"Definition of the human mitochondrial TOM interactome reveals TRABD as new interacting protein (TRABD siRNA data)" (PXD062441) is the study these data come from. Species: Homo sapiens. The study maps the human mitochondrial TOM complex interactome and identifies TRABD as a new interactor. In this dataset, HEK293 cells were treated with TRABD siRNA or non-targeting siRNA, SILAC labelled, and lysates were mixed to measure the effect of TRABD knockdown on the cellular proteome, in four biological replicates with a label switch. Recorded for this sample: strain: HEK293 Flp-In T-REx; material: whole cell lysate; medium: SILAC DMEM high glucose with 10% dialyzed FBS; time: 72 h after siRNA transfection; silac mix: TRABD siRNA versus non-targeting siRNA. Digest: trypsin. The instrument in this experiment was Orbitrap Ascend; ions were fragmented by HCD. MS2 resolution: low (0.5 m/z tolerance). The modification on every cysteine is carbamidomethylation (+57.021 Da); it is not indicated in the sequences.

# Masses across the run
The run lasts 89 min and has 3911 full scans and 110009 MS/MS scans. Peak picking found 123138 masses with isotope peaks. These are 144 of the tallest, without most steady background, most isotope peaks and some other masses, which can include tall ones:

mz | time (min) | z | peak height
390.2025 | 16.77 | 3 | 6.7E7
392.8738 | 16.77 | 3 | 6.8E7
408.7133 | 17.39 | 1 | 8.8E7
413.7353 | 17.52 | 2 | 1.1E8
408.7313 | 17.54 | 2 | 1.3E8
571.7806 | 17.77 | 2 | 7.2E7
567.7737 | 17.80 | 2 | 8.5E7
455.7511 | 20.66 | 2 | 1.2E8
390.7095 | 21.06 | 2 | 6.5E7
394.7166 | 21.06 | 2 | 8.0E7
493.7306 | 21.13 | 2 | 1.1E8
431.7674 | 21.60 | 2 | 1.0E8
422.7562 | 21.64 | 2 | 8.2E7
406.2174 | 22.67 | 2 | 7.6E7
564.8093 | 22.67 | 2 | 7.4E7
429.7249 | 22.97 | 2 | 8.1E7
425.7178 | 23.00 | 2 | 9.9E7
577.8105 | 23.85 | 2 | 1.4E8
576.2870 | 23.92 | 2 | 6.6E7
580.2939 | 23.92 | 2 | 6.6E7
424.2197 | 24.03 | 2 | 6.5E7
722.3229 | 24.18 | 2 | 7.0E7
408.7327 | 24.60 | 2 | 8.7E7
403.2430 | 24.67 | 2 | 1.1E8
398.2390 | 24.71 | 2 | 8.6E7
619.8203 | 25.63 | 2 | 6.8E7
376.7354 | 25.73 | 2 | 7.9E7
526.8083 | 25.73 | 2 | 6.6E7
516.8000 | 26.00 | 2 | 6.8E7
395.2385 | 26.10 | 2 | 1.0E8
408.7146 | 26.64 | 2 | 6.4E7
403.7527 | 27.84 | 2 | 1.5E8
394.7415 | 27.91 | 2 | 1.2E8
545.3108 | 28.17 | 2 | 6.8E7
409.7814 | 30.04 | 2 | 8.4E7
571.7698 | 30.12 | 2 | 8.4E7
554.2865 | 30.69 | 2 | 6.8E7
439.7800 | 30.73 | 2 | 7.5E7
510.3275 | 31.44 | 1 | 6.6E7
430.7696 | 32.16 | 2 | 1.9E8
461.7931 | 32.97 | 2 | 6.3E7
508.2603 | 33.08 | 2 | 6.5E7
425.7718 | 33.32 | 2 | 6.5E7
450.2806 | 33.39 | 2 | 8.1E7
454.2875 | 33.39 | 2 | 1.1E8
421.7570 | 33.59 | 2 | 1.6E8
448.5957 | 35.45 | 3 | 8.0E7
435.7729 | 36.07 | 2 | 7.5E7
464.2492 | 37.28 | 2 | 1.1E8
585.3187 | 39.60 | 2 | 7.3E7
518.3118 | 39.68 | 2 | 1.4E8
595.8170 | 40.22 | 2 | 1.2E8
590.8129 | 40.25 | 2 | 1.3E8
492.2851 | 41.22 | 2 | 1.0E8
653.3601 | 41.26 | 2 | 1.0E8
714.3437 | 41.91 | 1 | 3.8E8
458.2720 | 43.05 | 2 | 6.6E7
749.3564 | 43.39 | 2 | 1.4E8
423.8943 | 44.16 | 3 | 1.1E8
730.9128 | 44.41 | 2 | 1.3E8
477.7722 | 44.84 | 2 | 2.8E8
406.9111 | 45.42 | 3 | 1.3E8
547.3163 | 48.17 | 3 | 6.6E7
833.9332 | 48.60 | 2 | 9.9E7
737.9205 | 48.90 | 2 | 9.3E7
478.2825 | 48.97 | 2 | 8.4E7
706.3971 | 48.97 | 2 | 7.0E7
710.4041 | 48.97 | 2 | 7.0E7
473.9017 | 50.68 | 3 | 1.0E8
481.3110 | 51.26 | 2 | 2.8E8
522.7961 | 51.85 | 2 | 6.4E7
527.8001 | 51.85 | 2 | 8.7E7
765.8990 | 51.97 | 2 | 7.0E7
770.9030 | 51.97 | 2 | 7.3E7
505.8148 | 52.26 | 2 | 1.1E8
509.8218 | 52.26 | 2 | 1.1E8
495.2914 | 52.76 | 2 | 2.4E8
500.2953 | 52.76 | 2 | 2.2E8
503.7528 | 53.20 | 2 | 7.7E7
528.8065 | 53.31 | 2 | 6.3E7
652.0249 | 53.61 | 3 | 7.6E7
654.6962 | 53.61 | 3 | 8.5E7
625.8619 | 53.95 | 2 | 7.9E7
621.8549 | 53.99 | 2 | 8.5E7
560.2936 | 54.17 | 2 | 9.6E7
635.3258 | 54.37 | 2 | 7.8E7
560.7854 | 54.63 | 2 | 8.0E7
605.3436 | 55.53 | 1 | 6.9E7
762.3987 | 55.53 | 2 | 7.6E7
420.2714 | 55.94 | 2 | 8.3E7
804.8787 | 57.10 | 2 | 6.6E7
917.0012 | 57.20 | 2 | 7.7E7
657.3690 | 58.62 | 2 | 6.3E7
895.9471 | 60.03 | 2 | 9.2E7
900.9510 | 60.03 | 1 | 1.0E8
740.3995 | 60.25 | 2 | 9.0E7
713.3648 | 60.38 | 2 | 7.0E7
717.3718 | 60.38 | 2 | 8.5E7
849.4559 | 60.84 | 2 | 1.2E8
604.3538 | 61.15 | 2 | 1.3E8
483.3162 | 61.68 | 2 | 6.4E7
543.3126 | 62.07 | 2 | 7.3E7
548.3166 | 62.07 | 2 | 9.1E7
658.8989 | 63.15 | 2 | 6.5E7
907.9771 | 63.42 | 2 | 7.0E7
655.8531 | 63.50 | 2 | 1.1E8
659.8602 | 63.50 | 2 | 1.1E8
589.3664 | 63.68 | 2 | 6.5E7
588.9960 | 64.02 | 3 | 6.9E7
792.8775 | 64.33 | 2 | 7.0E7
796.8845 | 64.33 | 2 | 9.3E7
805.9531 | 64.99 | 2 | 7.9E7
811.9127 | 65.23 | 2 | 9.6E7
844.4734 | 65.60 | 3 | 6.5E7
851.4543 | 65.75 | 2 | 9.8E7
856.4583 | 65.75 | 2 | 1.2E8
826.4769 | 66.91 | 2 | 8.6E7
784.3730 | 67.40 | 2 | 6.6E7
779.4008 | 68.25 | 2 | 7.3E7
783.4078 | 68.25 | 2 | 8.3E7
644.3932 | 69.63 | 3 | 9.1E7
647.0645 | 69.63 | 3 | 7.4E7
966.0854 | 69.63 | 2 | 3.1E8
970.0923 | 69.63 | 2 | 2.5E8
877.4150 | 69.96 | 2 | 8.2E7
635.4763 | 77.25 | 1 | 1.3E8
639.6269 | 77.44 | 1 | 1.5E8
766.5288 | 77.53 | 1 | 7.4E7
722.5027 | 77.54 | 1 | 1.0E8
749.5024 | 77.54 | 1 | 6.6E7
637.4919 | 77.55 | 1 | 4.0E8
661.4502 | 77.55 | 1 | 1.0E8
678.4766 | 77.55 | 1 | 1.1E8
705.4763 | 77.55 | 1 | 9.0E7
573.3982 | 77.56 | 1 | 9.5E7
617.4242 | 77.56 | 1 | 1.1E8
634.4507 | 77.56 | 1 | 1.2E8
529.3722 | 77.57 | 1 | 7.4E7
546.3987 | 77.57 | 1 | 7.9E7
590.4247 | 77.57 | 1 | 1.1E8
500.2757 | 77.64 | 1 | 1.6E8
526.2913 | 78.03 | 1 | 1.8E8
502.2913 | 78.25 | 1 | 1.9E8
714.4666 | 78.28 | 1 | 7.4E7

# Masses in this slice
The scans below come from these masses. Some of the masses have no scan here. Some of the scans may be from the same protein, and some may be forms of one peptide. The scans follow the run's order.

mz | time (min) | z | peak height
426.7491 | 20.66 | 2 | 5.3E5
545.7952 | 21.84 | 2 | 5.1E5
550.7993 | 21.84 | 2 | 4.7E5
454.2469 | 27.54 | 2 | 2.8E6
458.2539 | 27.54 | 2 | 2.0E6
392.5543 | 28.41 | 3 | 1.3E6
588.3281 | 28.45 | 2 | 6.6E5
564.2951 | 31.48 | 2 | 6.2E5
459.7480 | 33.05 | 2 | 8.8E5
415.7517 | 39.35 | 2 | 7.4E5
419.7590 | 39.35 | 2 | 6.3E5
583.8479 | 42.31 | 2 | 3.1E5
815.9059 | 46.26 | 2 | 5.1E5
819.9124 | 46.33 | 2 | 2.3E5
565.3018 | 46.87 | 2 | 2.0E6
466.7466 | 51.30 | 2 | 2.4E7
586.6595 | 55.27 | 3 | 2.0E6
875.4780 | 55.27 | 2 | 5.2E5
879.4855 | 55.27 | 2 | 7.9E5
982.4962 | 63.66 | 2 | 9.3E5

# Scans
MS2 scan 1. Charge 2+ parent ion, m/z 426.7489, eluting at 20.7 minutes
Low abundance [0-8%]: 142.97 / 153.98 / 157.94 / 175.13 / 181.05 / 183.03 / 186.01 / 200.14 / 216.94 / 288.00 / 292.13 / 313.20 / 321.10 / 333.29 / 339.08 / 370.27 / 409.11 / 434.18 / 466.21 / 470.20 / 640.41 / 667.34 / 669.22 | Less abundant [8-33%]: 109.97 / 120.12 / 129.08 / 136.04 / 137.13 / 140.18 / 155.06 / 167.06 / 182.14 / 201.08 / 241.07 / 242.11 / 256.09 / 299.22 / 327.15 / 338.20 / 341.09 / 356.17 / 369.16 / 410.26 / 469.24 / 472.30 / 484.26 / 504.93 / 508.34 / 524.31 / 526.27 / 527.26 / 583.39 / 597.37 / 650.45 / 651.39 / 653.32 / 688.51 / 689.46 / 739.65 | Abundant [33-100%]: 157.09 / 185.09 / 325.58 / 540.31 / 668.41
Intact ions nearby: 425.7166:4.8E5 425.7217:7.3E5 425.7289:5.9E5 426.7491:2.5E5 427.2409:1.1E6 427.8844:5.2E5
Peak assignments: 242.11 -> y2; 526.27 -> y5; 597.37 -> y6; 668.41 -> y7; 256.09 -> b3; 327.15 -> b4; 338.20 -> y3-NH3; 157.09 -> a2; 640.41 -> a8; 167.06 -> b2-H2O or y1-H2O; 185.09 -> y1 or b2; 299.22 -> y6(2+) or a4; 527.26 -> y5 isotope; 669.22 -> y7 isotope
Candidate peptides: {"IAAANGIGR[Label:13C(6)15N(4)]": "confident, 98%"}
Source protein: Phosphoglucomutase-1 (PGM1, P36871)

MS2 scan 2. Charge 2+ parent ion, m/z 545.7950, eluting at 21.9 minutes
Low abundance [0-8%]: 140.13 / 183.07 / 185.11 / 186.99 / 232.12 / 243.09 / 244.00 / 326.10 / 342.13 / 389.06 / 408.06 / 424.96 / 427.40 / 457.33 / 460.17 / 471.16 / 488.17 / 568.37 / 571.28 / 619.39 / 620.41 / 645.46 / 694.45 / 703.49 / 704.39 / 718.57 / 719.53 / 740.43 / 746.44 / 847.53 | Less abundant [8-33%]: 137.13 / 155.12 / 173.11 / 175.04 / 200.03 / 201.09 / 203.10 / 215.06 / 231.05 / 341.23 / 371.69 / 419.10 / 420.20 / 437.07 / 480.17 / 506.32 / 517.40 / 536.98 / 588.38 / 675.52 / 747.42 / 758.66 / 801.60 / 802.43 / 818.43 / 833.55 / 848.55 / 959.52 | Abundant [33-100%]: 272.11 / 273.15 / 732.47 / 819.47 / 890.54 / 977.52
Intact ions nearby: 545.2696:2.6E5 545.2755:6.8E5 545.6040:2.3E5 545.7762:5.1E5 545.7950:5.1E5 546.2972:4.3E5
Peak assignments: 175.04 -> y1; 517.40 -> y5; 588.38 -> y6; 675.52 -> y7; 732.47 -> y8; 833.55 -> y9; 890.54 -> y10; 977.52 -> y11; 201.09 -> b2; 959.52 -> y11-H2O; 341.23 -> b4-H2O; 173.11 -> a2; 536.98 -> precursor-H2O(2+)
Candidate peptides: {"LSGTGSAGATIR": "confident, 99%"}
Source protein: Phosphoglucomutase-1 (PGM1, P36871)

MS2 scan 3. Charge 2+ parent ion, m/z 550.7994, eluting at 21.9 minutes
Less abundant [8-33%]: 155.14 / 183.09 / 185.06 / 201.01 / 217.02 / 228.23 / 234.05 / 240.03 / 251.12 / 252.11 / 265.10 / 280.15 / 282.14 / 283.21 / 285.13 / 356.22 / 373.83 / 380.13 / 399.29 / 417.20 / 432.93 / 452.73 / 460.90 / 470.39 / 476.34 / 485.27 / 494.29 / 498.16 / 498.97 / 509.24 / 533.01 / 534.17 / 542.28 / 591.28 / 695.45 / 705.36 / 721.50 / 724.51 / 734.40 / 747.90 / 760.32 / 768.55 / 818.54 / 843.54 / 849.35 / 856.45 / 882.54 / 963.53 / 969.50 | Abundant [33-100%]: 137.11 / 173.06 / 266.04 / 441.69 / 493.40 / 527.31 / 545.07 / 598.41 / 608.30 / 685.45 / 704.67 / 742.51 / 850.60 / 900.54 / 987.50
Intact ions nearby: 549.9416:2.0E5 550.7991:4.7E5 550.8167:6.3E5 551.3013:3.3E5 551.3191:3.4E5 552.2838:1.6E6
Compared with scan 2, this peptide measures about 10.01 Da heavier. Shifted by that mass: that scan's y1 to 185.06, y5 to 527.31, y6 to 598.41, y7 to 685.45, y8 to 742.51.
Peak assignments: 185.06 -> y1; 399.29 -> y3; 470.39 -> y4; 527.31 -> y5; 598.41 -> y6; 685.45 -> y7; 742.51 -> y8; 843.54 -> y9; 900.54 -> y10; 987.50 -> y11; 882.54 -> y10-H2O; 969.50 -> y11-H2O; 183.09 -> b2-H2O; 485.27 -> b6-H2O; 173.06 -> a2
Candidate peptides: {"LSGTGSAGATIR[Label:13C(6)15N(4)]": "confident, 99%"}
Source protein: Phosphoglucomutase-1 (PGM1, P36871)

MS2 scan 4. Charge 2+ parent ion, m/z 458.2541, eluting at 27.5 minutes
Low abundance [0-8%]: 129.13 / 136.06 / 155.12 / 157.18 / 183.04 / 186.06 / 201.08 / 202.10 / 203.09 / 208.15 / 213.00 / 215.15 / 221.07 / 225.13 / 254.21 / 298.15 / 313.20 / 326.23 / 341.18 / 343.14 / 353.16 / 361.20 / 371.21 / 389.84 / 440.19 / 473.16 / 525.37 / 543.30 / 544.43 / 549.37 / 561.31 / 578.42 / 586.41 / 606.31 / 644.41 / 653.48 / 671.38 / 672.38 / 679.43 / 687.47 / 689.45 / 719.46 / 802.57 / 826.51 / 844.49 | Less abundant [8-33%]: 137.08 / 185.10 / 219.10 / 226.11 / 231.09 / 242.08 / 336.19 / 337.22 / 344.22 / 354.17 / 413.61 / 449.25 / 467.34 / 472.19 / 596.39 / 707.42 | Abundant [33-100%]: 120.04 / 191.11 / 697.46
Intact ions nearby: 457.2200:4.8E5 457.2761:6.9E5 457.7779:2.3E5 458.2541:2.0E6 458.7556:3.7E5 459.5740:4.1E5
Peak assignments: 155.12 -> y1; 226.11 -> y2; 354.17 -> y3; 467.34 -> y4; 596.39 -> y5; 697.46 -> y6; 844.49 -> y7; 219.10 -> b2; 137.08 -> y1-H2O; 208.15 -> y2-H2O; 336.19 -> y3-H2O; 337.22 -> y3-NH3; 578.42 -> y5-H2O; 679.43 -> y6-H2O; 826.51 -> y7-H2O; 201.08 -> b2-H2O; 191.11 -> a2; 120.04 -> immonium F
Candidate peptides: {"AFTELQAK[Label:13C(6)15N(2)]": "confident, 99%"}
Source protein: Prefoldin subunit 1 (PFDN1, O60925)

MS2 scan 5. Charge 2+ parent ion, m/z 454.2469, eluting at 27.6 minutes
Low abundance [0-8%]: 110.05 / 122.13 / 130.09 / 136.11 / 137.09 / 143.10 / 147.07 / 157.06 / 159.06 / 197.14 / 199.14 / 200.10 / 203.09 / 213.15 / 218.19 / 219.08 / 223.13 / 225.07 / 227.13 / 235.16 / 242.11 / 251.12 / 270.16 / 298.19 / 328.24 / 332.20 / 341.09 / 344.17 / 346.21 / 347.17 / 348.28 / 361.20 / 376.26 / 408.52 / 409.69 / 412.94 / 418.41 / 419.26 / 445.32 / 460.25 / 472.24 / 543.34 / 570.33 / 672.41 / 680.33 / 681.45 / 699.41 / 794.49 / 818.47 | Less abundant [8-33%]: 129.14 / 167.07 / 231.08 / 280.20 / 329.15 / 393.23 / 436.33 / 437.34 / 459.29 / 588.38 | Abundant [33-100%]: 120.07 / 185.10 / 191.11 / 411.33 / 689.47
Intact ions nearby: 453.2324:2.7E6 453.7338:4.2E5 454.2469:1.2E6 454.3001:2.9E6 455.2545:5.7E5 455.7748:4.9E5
Against scan 4, this peptide measures about 8.01 Da lighter. Moved by the same mass: scan 4's y1 to 147.07, y2 to 218.19, y3 to 346.21, y4 to 459.29, y5 to 588.38.
Peak assignments: 147.07 -> y1; 218.19 -> y2; 346.21 -> y3; 459.29 -> y4; 588.38 -> y5; 689.47 -> y6; 129.14 -> y1-H2O; 328.24 -> y3-H2O; 329.15 -> y3-NH3; 570.33 -> y5-H2O; 818.47 -> y7-H2O; 191.11 -> a2; 120.07 -> immonium F; 460.25 -> y4 isotope
Candidate peptides: {"AFTELQAK": "confident, 99%"}
Source protein: Prefoldin subunit 1 (PFDN1, O60925)

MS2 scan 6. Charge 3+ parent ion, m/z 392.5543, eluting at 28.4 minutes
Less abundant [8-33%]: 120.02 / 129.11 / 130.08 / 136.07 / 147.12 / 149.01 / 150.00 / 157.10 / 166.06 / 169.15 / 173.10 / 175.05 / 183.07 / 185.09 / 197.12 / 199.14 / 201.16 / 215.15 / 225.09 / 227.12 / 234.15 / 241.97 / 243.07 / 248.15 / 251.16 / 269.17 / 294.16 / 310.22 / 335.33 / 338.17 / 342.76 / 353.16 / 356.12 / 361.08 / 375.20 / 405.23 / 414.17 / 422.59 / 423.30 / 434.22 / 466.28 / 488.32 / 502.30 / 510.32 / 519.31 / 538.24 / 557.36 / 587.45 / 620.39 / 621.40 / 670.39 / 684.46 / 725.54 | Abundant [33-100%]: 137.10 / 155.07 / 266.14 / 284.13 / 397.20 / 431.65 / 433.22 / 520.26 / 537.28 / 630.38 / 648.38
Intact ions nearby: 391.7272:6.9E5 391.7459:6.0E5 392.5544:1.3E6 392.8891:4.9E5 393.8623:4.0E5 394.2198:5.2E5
Peak assignments: 155.07 -> y1; 284.13 -> y2; 397.20 -> y3; 510.32 -> y4; 725.54 -> y6; 431.65 -> y7(2+); 488.32 -> y8(2+); 201.16 -> b2; 137.10 -> y1-H2O; 183.07 -> b2-H2O; 433.22 -> b4-H2O; 173.10 -> a2; 434.22 -> b4-H2O isotope
Candidate peptides: {"EAIHSQLLEK[Label:13C(6)15N(2)]": "confident, 99%"}
Source protein: Prefoldin subunit 1 (PFDN1, O60925)

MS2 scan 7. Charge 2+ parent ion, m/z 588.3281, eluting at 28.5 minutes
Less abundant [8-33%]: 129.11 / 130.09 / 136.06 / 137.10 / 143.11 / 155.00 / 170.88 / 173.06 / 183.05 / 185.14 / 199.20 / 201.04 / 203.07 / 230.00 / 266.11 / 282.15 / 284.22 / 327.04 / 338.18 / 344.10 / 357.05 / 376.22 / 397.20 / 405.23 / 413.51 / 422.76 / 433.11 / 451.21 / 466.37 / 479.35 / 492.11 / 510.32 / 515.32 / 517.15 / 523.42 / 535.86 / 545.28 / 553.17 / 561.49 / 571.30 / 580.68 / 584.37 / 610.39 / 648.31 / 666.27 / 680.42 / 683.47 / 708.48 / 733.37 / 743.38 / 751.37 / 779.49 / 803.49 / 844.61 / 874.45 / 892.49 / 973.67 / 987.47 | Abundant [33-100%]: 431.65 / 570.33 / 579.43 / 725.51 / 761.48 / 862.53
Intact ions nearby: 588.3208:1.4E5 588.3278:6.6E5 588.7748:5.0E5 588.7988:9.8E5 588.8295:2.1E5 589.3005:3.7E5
Same neutral mass as scan 6, at another charge and at about the same time. Shared peaks include scan 6's b2, y1, y2, y3, y4, y6 and y7(2+).
Peak assignments: 155.00 -> y1; 284.22 -> y2; 397.20 -> y3; 510.32 -> y4; 725.51 -> y6; 862.53 -> y7; 431.65 -> y7(2+); 201.04 -> b2; 451.21 -> b4; 666.27 -> b6; 779.49 -> b7; 892.49 -> b8; 137.10 -> y1-H2O; 183.05 -> b2-H2O; 433.11 -> b4-H2O; 648.31 -> b6-H2O; 761.48 -> b7-H2O; 874.45 -> b8-H2O; 173.06 -> a2; 579.43 -> precursor-H2O(2+)
Candidate peptides: {"EAIHSQLLEK[Label:13C(6)15N(2)]": "confident, 99%"}
Source protein: Prefoldin subunit 1 (PFDN1, O60925)

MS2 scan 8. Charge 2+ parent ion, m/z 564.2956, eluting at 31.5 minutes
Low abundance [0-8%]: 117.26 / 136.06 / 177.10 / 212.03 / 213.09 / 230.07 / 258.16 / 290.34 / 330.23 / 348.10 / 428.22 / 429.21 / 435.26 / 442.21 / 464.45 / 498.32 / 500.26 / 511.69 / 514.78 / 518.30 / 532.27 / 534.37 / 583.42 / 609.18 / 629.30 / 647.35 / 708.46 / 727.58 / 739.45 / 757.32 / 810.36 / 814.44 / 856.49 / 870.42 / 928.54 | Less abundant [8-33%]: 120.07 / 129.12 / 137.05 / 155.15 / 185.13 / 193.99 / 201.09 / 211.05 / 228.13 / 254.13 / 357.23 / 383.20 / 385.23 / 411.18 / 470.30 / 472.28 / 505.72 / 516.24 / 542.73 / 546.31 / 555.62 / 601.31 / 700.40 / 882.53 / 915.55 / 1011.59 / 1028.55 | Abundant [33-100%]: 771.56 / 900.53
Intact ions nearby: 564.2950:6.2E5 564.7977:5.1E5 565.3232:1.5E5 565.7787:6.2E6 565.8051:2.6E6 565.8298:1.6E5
Peak assignments: 155.15 -> y1; 254.13 -> y2; 385.23 -> y3; 472.28 -> y4; 601.31 -> y5; 700.40 -> y6; 771.56 -> y7; 900.53 -> y8; 1028.55 -> y9; 514.78 -> y9(2+); 228.13 -> b2; 357.23 -> b3; 428.22 -> b4; 137.05 -> y1-H2O; 882.53 -> y8-H2O; 1011.59 -> y9-NH3; 211.05 -> b2-NH3; 411.18 -> b4-NH3; 856.49 -> b8-H2O; 555.62 -> precursor-H2O(2+)
Candidate peptides: {"VQEAVESMVK[Label:13C(6)15N(2)]": "confident, 99%"}
Source protein: Protein FAM136A (FAM136A, Q96C01)

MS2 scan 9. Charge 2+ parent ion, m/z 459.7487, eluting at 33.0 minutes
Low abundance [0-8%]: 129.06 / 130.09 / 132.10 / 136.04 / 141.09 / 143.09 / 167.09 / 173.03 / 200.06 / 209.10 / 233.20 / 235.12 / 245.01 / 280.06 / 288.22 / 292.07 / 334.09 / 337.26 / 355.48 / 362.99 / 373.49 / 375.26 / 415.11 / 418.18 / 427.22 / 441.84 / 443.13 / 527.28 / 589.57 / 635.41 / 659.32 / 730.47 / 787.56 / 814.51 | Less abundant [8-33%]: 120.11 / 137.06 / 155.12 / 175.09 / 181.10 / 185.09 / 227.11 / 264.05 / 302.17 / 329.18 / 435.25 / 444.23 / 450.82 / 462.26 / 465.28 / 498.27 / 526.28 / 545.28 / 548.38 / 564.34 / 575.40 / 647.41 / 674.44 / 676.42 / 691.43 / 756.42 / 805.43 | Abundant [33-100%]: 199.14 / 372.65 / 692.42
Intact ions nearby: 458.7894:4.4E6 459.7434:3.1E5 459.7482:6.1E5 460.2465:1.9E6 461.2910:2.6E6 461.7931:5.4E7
Peak assignments: 185.09 -> y1; 329.18 -> y3; 444.23 -> y4; 545.28 -> y5; 692.42 -> y6; 805.43 -> y7; 227.11 -> b2; 647.41 -> b6; 167.09 -> y1-H2O; 427.22 -> y4-NH3; 209.10 -> b2-H2O; 199.14 -> a2; 450.82 -> precursor-H2O(2+); 120.11 -> immonium F
Candidate peptides: {"LIFTDGSR[Label:13C(6)15N(4)]": "confident, 99%"}
Source protein: Phosphoglucomutase-1 (PGM1, P36871)

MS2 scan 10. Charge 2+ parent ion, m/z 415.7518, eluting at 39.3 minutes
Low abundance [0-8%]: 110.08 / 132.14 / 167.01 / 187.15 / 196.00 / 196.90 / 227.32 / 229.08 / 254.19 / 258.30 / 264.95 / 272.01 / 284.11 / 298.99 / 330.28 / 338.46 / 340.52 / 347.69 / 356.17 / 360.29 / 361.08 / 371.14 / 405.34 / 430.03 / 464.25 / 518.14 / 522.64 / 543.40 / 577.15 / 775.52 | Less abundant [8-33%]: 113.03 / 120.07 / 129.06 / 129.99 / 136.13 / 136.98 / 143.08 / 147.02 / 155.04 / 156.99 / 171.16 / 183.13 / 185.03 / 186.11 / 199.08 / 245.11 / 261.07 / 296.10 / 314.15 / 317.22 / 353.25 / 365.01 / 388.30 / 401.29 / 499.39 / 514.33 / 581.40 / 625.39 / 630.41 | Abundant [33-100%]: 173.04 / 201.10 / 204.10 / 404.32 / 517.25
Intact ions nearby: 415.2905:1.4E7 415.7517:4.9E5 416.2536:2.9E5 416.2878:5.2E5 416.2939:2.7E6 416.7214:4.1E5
Peak assignments: 147.02 -> y1; 204.10 -> y2; 317.22 -> y3; 404.32 -> y4; 517.25 -> y5; 630.41 -> y6; 201.10 -> b2; 314.15 -> b3; 514.33 -> b5; 129.06 -> y1-H2O; 186.11 -> y2-H2O; 183.13 -> b2-H2O; 296.10 -> b3-H2O; 173.04 -> a2; 405.34 -> y4 isotope; 518.14 -> y5 isotope
Candidate peptides: {"EALLSIGK": "confident, 99%"}
Source protein: Protein FAM136A (FAM136A, Q96C01)

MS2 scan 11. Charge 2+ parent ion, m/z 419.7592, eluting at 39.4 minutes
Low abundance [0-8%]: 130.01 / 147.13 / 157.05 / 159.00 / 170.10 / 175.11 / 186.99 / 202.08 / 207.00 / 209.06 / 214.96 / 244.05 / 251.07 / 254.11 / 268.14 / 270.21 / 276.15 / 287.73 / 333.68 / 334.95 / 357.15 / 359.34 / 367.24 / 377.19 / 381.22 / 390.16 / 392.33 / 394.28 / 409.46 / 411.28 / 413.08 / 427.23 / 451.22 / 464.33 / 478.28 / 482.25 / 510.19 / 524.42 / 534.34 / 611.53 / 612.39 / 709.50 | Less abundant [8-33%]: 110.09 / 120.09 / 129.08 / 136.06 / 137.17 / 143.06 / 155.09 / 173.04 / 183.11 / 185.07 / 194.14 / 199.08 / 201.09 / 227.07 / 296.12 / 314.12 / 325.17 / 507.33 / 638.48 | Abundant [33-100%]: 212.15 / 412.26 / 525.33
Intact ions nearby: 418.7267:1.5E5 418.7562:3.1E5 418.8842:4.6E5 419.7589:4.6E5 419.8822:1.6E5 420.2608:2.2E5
Against scan 10, this peptide measures about 8.01 Da heavier. Shared peaks include that scan's b2 and b3. Moved by the same mass: that scan's y1 to 155.09, y2 to 212.15, y3 to 325.17, y4 to 412.26, y5 to 525.33.
Peak assignments: 155.09 -> y1; 212.15 -> y2; 325.17 -> y3; 412.26 -> y4; 525.33 -> y5; 638.48 -> y6; 709.50 -> y7; 201.09 -> b2; 314.12 -> b3; 427.23 -> b4; 137.17 -> y1-H2O; 194.14 -> y2-H2O; 394.28 -> y4-H2O; 507.33 -> y5-H2O; 183.11 -> b2-H2O; 296.12 -> b3-H2O; 173.04 -> a2; 413.08 -> y4 isotope
Candidate peptides: {"EALLSIGK[Label:13C(6)15N(2)]": "confident, 99%"}
Source protein: Protein FAM136A (FAM136A, Q96C01)

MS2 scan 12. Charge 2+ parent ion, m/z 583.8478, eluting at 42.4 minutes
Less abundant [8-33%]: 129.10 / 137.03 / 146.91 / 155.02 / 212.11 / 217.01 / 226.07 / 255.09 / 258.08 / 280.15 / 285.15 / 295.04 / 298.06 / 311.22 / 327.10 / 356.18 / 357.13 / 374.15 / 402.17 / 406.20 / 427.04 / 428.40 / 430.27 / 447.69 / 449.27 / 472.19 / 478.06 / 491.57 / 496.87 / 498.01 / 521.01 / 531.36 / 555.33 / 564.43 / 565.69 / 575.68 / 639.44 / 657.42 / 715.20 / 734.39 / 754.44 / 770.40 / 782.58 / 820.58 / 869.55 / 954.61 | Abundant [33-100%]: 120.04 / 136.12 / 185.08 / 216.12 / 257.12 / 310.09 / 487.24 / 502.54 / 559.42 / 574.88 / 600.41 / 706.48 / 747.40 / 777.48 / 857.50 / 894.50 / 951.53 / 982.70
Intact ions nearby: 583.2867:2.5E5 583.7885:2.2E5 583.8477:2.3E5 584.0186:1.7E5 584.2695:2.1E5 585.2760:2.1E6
Peak assignments: 185.08 -> y1; 298.06 -> y2; 295.04 -> b2; 770.40 -> b6; 869.55 -> b7; 982.70 -> b8; 280.15 -> y2-H2O; 639.44 -> b5-H2O or y5-H2O; 657.42 -> y5 or b5; 574.88 -> precursor-H2O(2+); 120.04 -> immonium F
Candidate peptides: {"R[Label:13C(6)15N(4)]QNTFLVLR[Label:13C(6)15N(4)]": "fairly confident, 95%"}
Source protein: Aspartate--tRNA ligase, mitochondrial (DARS2, Q6PI48)

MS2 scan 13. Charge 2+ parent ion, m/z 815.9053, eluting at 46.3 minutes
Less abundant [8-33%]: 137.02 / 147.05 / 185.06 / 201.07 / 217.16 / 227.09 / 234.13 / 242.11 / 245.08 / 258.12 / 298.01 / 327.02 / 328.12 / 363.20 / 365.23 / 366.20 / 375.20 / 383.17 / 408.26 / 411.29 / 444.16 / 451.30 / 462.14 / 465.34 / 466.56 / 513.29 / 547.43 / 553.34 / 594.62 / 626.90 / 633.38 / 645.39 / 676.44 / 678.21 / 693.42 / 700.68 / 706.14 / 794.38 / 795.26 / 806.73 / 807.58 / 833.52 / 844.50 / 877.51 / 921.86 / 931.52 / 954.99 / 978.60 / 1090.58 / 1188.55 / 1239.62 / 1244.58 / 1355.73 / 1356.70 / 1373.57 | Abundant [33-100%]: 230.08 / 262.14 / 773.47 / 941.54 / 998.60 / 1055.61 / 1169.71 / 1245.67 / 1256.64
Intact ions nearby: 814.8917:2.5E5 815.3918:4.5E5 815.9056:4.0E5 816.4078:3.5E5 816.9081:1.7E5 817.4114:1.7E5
Peak assignments: 147.05 -> y1; 363.20 -> y3; 547.43 -> y5; 676.44 -> y6; 773.47 -> y7; 844.50 -> y8; 941.54 -> y9; 998.60 -> y10; 1055.61 -> y11; 1169.71 -> y12; 1256.64 -> y13; 375.20 -> b3; 462.14 -> b4; 633.38 -> b6; 1239.62 -> y13-NH3; 234.13 -> a2; 245.08 -> b2-NH3 or y2-NH3; 262.14 -> b2 or y2
Candidate peptides: {"FNISNGGPAPEAITDK": "confident, 98%"}
Source protein: Phosphoglucomutase-1 (PGM1, P36871)

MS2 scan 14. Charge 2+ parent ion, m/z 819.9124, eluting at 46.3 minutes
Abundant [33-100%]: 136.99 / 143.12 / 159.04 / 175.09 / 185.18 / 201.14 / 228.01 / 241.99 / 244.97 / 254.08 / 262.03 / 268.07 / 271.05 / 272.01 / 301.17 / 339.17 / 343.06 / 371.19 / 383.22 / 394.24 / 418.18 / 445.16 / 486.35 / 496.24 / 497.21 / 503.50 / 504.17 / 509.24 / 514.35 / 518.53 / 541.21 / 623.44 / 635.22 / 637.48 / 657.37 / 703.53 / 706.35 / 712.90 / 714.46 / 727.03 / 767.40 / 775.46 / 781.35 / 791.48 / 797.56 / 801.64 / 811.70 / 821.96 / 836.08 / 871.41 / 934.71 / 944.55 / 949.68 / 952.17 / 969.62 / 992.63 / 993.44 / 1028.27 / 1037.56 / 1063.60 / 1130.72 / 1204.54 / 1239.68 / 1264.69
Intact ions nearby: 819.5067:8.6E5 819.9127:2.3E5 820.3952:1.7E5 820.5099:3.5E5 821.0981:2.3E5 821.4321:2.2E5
Relative to scan 13, this peptide measures about 8.01 Da heavier. Moved by the same mass: scan 13's y3 to 371.19, y7 to 781.35, y9 to 949.68, y11 to 1063.60, y13 to 1264.69.
Peak assignments: 371.19 -> y3; 781.35 -> y7; 949.68 -> y9; 1063.60 -> y11; 1264.69 -> y13; 262.03 -> b2
Candidate peptides: {"FNISNGGPAPEAITDK[Label:13C(6)15N(2)]": "fairly confident, 90%"}
Source protein: Phosphoglucomutase-1 (PGM1, P36871)

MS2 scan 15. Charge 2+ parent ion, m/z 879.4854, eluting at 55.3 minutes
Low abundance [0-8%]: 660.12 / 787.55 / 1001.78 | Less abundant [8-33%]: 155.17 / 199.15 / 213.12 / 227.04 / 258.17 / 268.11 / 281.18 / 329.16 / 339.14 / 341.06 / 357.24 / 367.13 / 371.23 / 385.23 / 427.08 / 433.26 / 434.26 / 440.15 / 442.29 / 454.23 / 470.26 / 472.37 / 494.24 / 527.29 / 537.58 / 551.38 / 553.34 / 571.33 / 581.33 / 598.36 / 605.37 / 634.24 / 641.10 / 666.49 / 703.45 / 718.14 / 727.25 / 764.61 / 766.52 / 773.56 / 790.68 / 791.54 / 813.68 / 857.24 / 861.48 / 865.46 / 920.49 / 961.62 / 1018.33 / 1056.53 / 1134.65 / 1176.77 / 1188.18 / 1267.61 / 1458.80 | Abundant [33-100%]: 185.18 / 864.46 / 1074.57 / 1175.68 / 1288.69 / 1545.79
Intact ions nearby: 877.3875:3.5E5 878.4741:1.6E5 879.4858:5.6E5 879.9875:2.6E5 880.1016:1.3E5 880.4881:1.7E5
Peak assignments: 155.17 -> y1; 598.36 -> y4; 727.25 -> y5; 864.46 -> y6; 1074.57 -> y8; 1175.68 -> y9; 1288.69 -> y10; 1458.80 -> y12; 1545.79 -> y13; 773.56 -> y13(2+); 213.12 -> b2; 357.24 -> b4; 581.33 -> y4-NH3; 1056.53 -> y8-H2O; 339.14 -> b4-H2O; 666.49 -> b7-H2O; 185.18 -> a2; 329.16 -> a4; 442.29 -> a5; 470.26 -> y3 or b5; 865.46 -> y6 isotope; 1176.77 -> y9 isotope
Candidate peptides: {"IVSGIITPIHEQWEK[Label:13C(6)15N(2)]": "confident, 99%"}
Source protein: Proteasome inhibitor PI31 subunit (PSMF1, Q92530)

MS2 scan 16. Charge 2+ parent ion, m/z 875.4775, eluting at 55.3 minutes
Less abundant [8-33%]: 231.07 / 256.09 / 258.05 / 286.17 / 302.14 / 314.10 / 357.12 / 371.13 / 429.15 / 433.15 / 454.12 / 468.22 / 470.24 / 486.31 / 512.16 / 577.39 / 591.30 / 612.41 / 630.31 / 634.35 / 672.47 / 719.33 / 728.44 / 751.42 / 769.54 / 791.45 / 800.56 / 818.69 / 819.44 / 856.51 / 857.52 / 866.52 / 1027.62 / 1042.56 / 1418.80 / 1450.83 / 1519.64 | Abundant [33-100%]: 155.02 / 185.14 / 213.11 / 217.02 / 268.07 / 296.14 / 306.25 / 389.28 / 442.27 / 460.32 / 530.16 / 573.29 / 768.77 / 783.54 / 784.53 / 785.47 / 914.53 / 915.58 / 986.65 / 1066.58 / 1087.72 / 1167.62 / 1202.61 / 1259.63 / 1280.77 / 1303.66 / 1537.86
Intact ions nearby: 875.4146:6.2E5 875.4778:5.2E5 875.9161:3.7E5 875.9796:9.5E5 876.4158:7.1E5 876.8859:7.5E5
Relative to scan 15, this peptide measures about 8.02 Da lighter. The peaks in common include scan 15's b2 and b4. Shifted by that mass: that scan's y5 to 719.33, y6 to 856.51, y8 to 1066.58, y9 to 1167.62, y10 to 1280.77.
Peak assignments: 719.33 -> y5; 856.51 -> y6; 1066.58 -> y8; 1167.62 -> y9; 1280.77 -> y10; 1450.83 -> y12; 1537.86 -> y13; 819.44 -> y14(2+); 213.11 -> b2; 357.12 -> b4; 470.24 -> b5; 185.14 -> a2; 866.52 -> precursor-H2O(2+)
Candidate peptides: {"IVSGIITPIHEQWEK": "confident, 99%"}
Source protein: Proteasome inhibitor PI31 subunit (PSMF1, Q92530)

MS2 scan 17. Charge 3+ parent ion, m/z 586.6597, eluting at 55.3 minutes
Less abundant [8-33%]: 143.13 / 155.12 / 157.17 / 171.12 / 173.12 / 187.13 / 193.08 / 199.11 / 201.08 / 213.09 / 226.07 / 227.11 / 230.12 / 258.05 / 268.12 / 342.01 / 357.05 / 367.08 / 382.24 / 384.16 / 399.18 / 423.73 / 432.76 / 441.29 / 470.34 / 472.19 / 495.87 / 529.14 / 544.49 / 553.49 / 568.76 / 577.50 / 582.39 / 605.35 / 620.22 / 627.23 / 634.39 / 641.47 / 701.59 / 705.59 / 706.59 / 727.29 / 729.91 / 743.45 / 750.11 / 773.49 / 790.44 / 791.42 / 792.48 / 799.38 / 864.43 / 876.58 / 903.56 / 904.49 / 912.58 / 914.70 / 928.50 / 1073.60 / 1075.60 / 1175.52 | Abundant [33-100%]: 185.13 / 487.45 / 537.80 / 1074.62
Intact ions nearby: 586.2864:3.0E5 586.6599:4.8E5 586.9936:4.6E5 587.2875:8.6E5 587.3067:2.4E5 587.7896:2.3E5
The same neutral mass as scan 15, in a different charge state and at about the same time. Recurring here: that scan's b2, b4, y1, y5, y6, y8, y9 and y13(2+).
Peak assignments: 155.12 -> y1; 727.29 -> y5; 864.43 -> y6; 432.76 -> y6(2+); 1074.62 -> y8; 537.80 -> y8(2+); 1175.52 -> y9; 701.59 -> y11(2+); 729.91 -> y12(2+); 773.49 -> y13(2+); 213.09 -> b2; 357.05 -> b4; 185.13 -> a2; 470.34 -> b5 or y3; 1075.60 -> y8 isotope
Candidate peptides: {"IVSGIITPIHEQWEK[Label:13C(6)15N(2)]": "confident, 99%"}
Source protein: Proteasome inhibitor PI31 subunit (PSMF1, Q92530)

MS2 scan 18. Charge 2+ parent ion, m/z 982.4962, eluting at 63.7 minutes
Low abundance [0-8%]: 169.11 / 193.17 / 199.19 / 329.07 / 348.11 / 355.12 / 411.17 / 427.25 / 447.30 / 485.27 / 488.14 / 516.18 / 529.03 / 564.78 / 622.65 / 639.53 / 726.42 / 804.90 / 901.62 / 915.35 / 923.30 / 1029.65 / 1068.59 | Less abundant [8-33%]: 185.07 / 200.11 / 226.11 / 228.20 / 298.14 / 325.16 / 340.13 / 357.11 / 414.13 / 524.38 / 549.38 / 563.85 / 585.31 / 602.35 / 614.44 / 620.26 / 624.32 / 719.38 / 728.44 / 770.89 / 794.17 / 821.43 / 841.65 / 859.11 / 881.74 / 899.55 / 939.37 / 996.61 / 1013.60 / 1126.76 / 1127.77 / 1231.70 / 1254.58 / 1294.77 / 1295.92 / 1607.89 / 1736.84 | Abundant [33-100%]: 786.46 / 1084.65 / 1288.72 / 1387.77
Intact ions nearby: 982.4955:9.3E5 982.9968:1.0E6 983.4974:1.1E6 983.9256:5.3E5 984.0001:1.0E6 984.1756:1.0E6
Peak assignments: 185.07 -> y1; 348.11 -> y2; 447.30 -> y3; 786.46 -> y6; 899.55 -> y7; 1013.60 -> y8; 1084.65 -> y9; 1231.70 -> y10; 1288.72 -> y11; 1387.77 -> y12; 1607.89 -> y14; 1736.84 -> y15; 228.20 -> b2; 357.11 -> b3; 414.13 -> b4; 996.61 -> y8-NH3; 340.13 -> b3-NH3; 200.11 -> a2; 549.38 -> a5
Candidate peptides: {"NLEGYVGFANLPNQVYR[Label:13C(6)15N(4)]": "confident, 99%"}
Source protein: Septin-7 (SEPTIN7, Q16181)

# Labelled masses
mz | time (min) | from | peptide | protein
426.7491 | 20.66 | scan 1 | IAAANGIGR[Label:13C(6)15N(4)] | PGM1
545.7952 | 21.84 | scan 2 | LSGTGSAGATIR | PGM1
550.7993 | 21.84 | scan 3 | LSGTGSAGATIR[Label:13C(6)15N(4)] | PGM1
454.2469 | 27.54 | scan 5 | AFTELQAK | PFDN1
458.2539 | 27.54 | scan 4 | AFTELQAK[Label:13C(6)15N(2)] | PFDN1
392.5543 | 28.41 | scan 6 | EAIHSQLLEK[Label:13C(6)15N(2)] | PFDN1
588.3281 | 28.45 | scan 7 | EAIHSQLLEK[Label:13C(6)15N(2)] | PFDN1
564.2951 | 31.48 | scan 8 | VQEAVESMVK[Label:13C(6)15N(2)] | FAM136A
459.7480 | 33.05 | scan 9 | LIFTDGSR[Label:13C(6)15N(4)] | PGM1
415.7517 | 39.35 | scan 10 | EALLSIGK | FAM136A
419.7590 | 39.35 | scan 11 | EALLSIGK[Label:13C(6)15N(2)] | FAM136A
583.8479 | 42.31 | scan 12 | R[Label:13C(6)15N(4)]QNTFLVLR[Label:13C(6)15N(4)] | DARS2
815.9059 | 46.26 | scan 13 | FNISNGGPAPEAITDK | PGM1
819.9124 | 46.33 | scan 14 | FNISNGGPAPEAITDK[Label:13C(6)15N(2)] | PGM1
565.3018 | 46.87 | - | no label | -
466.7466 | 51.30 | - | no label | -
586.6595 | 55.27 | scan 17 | IVSGIITPIHEQWEK[Label:13C(6)15N(2)] | PSMF1
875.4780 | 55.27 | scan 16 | IVSGIITPIHEQWEK | PSMF1
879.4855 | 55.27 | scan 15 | IVSGIITPIHEQWEK[Label:13C(6)15N(2)] | PSMF1
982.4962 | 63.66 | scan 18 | NLEGYVGFANLPNQVYR[Label:13C(6)15N(4)] | SEPTIN7

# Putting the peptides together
- Scans 1, 2, 3, 9, 13 and 14: 4 peptides of Phosphoglucomutase-1 (PGM1, P36871). These scans cover residues 77-85, 131-146, 492-499 and 504-515 of its 562 residues.
- Scans 4, 5, 6 and 7: 2 peptides of Prefoldin subunit 1 (PFDN1, O60925). These scans cover residues 12-19 and 74-83 of its 122 residues.
- Scans 8, 10 and 11: 2 peptides of Protein FAM136A (FAM136A, Q96C01). These scans cover residues 9-18 and 131-138 of its 138 residues.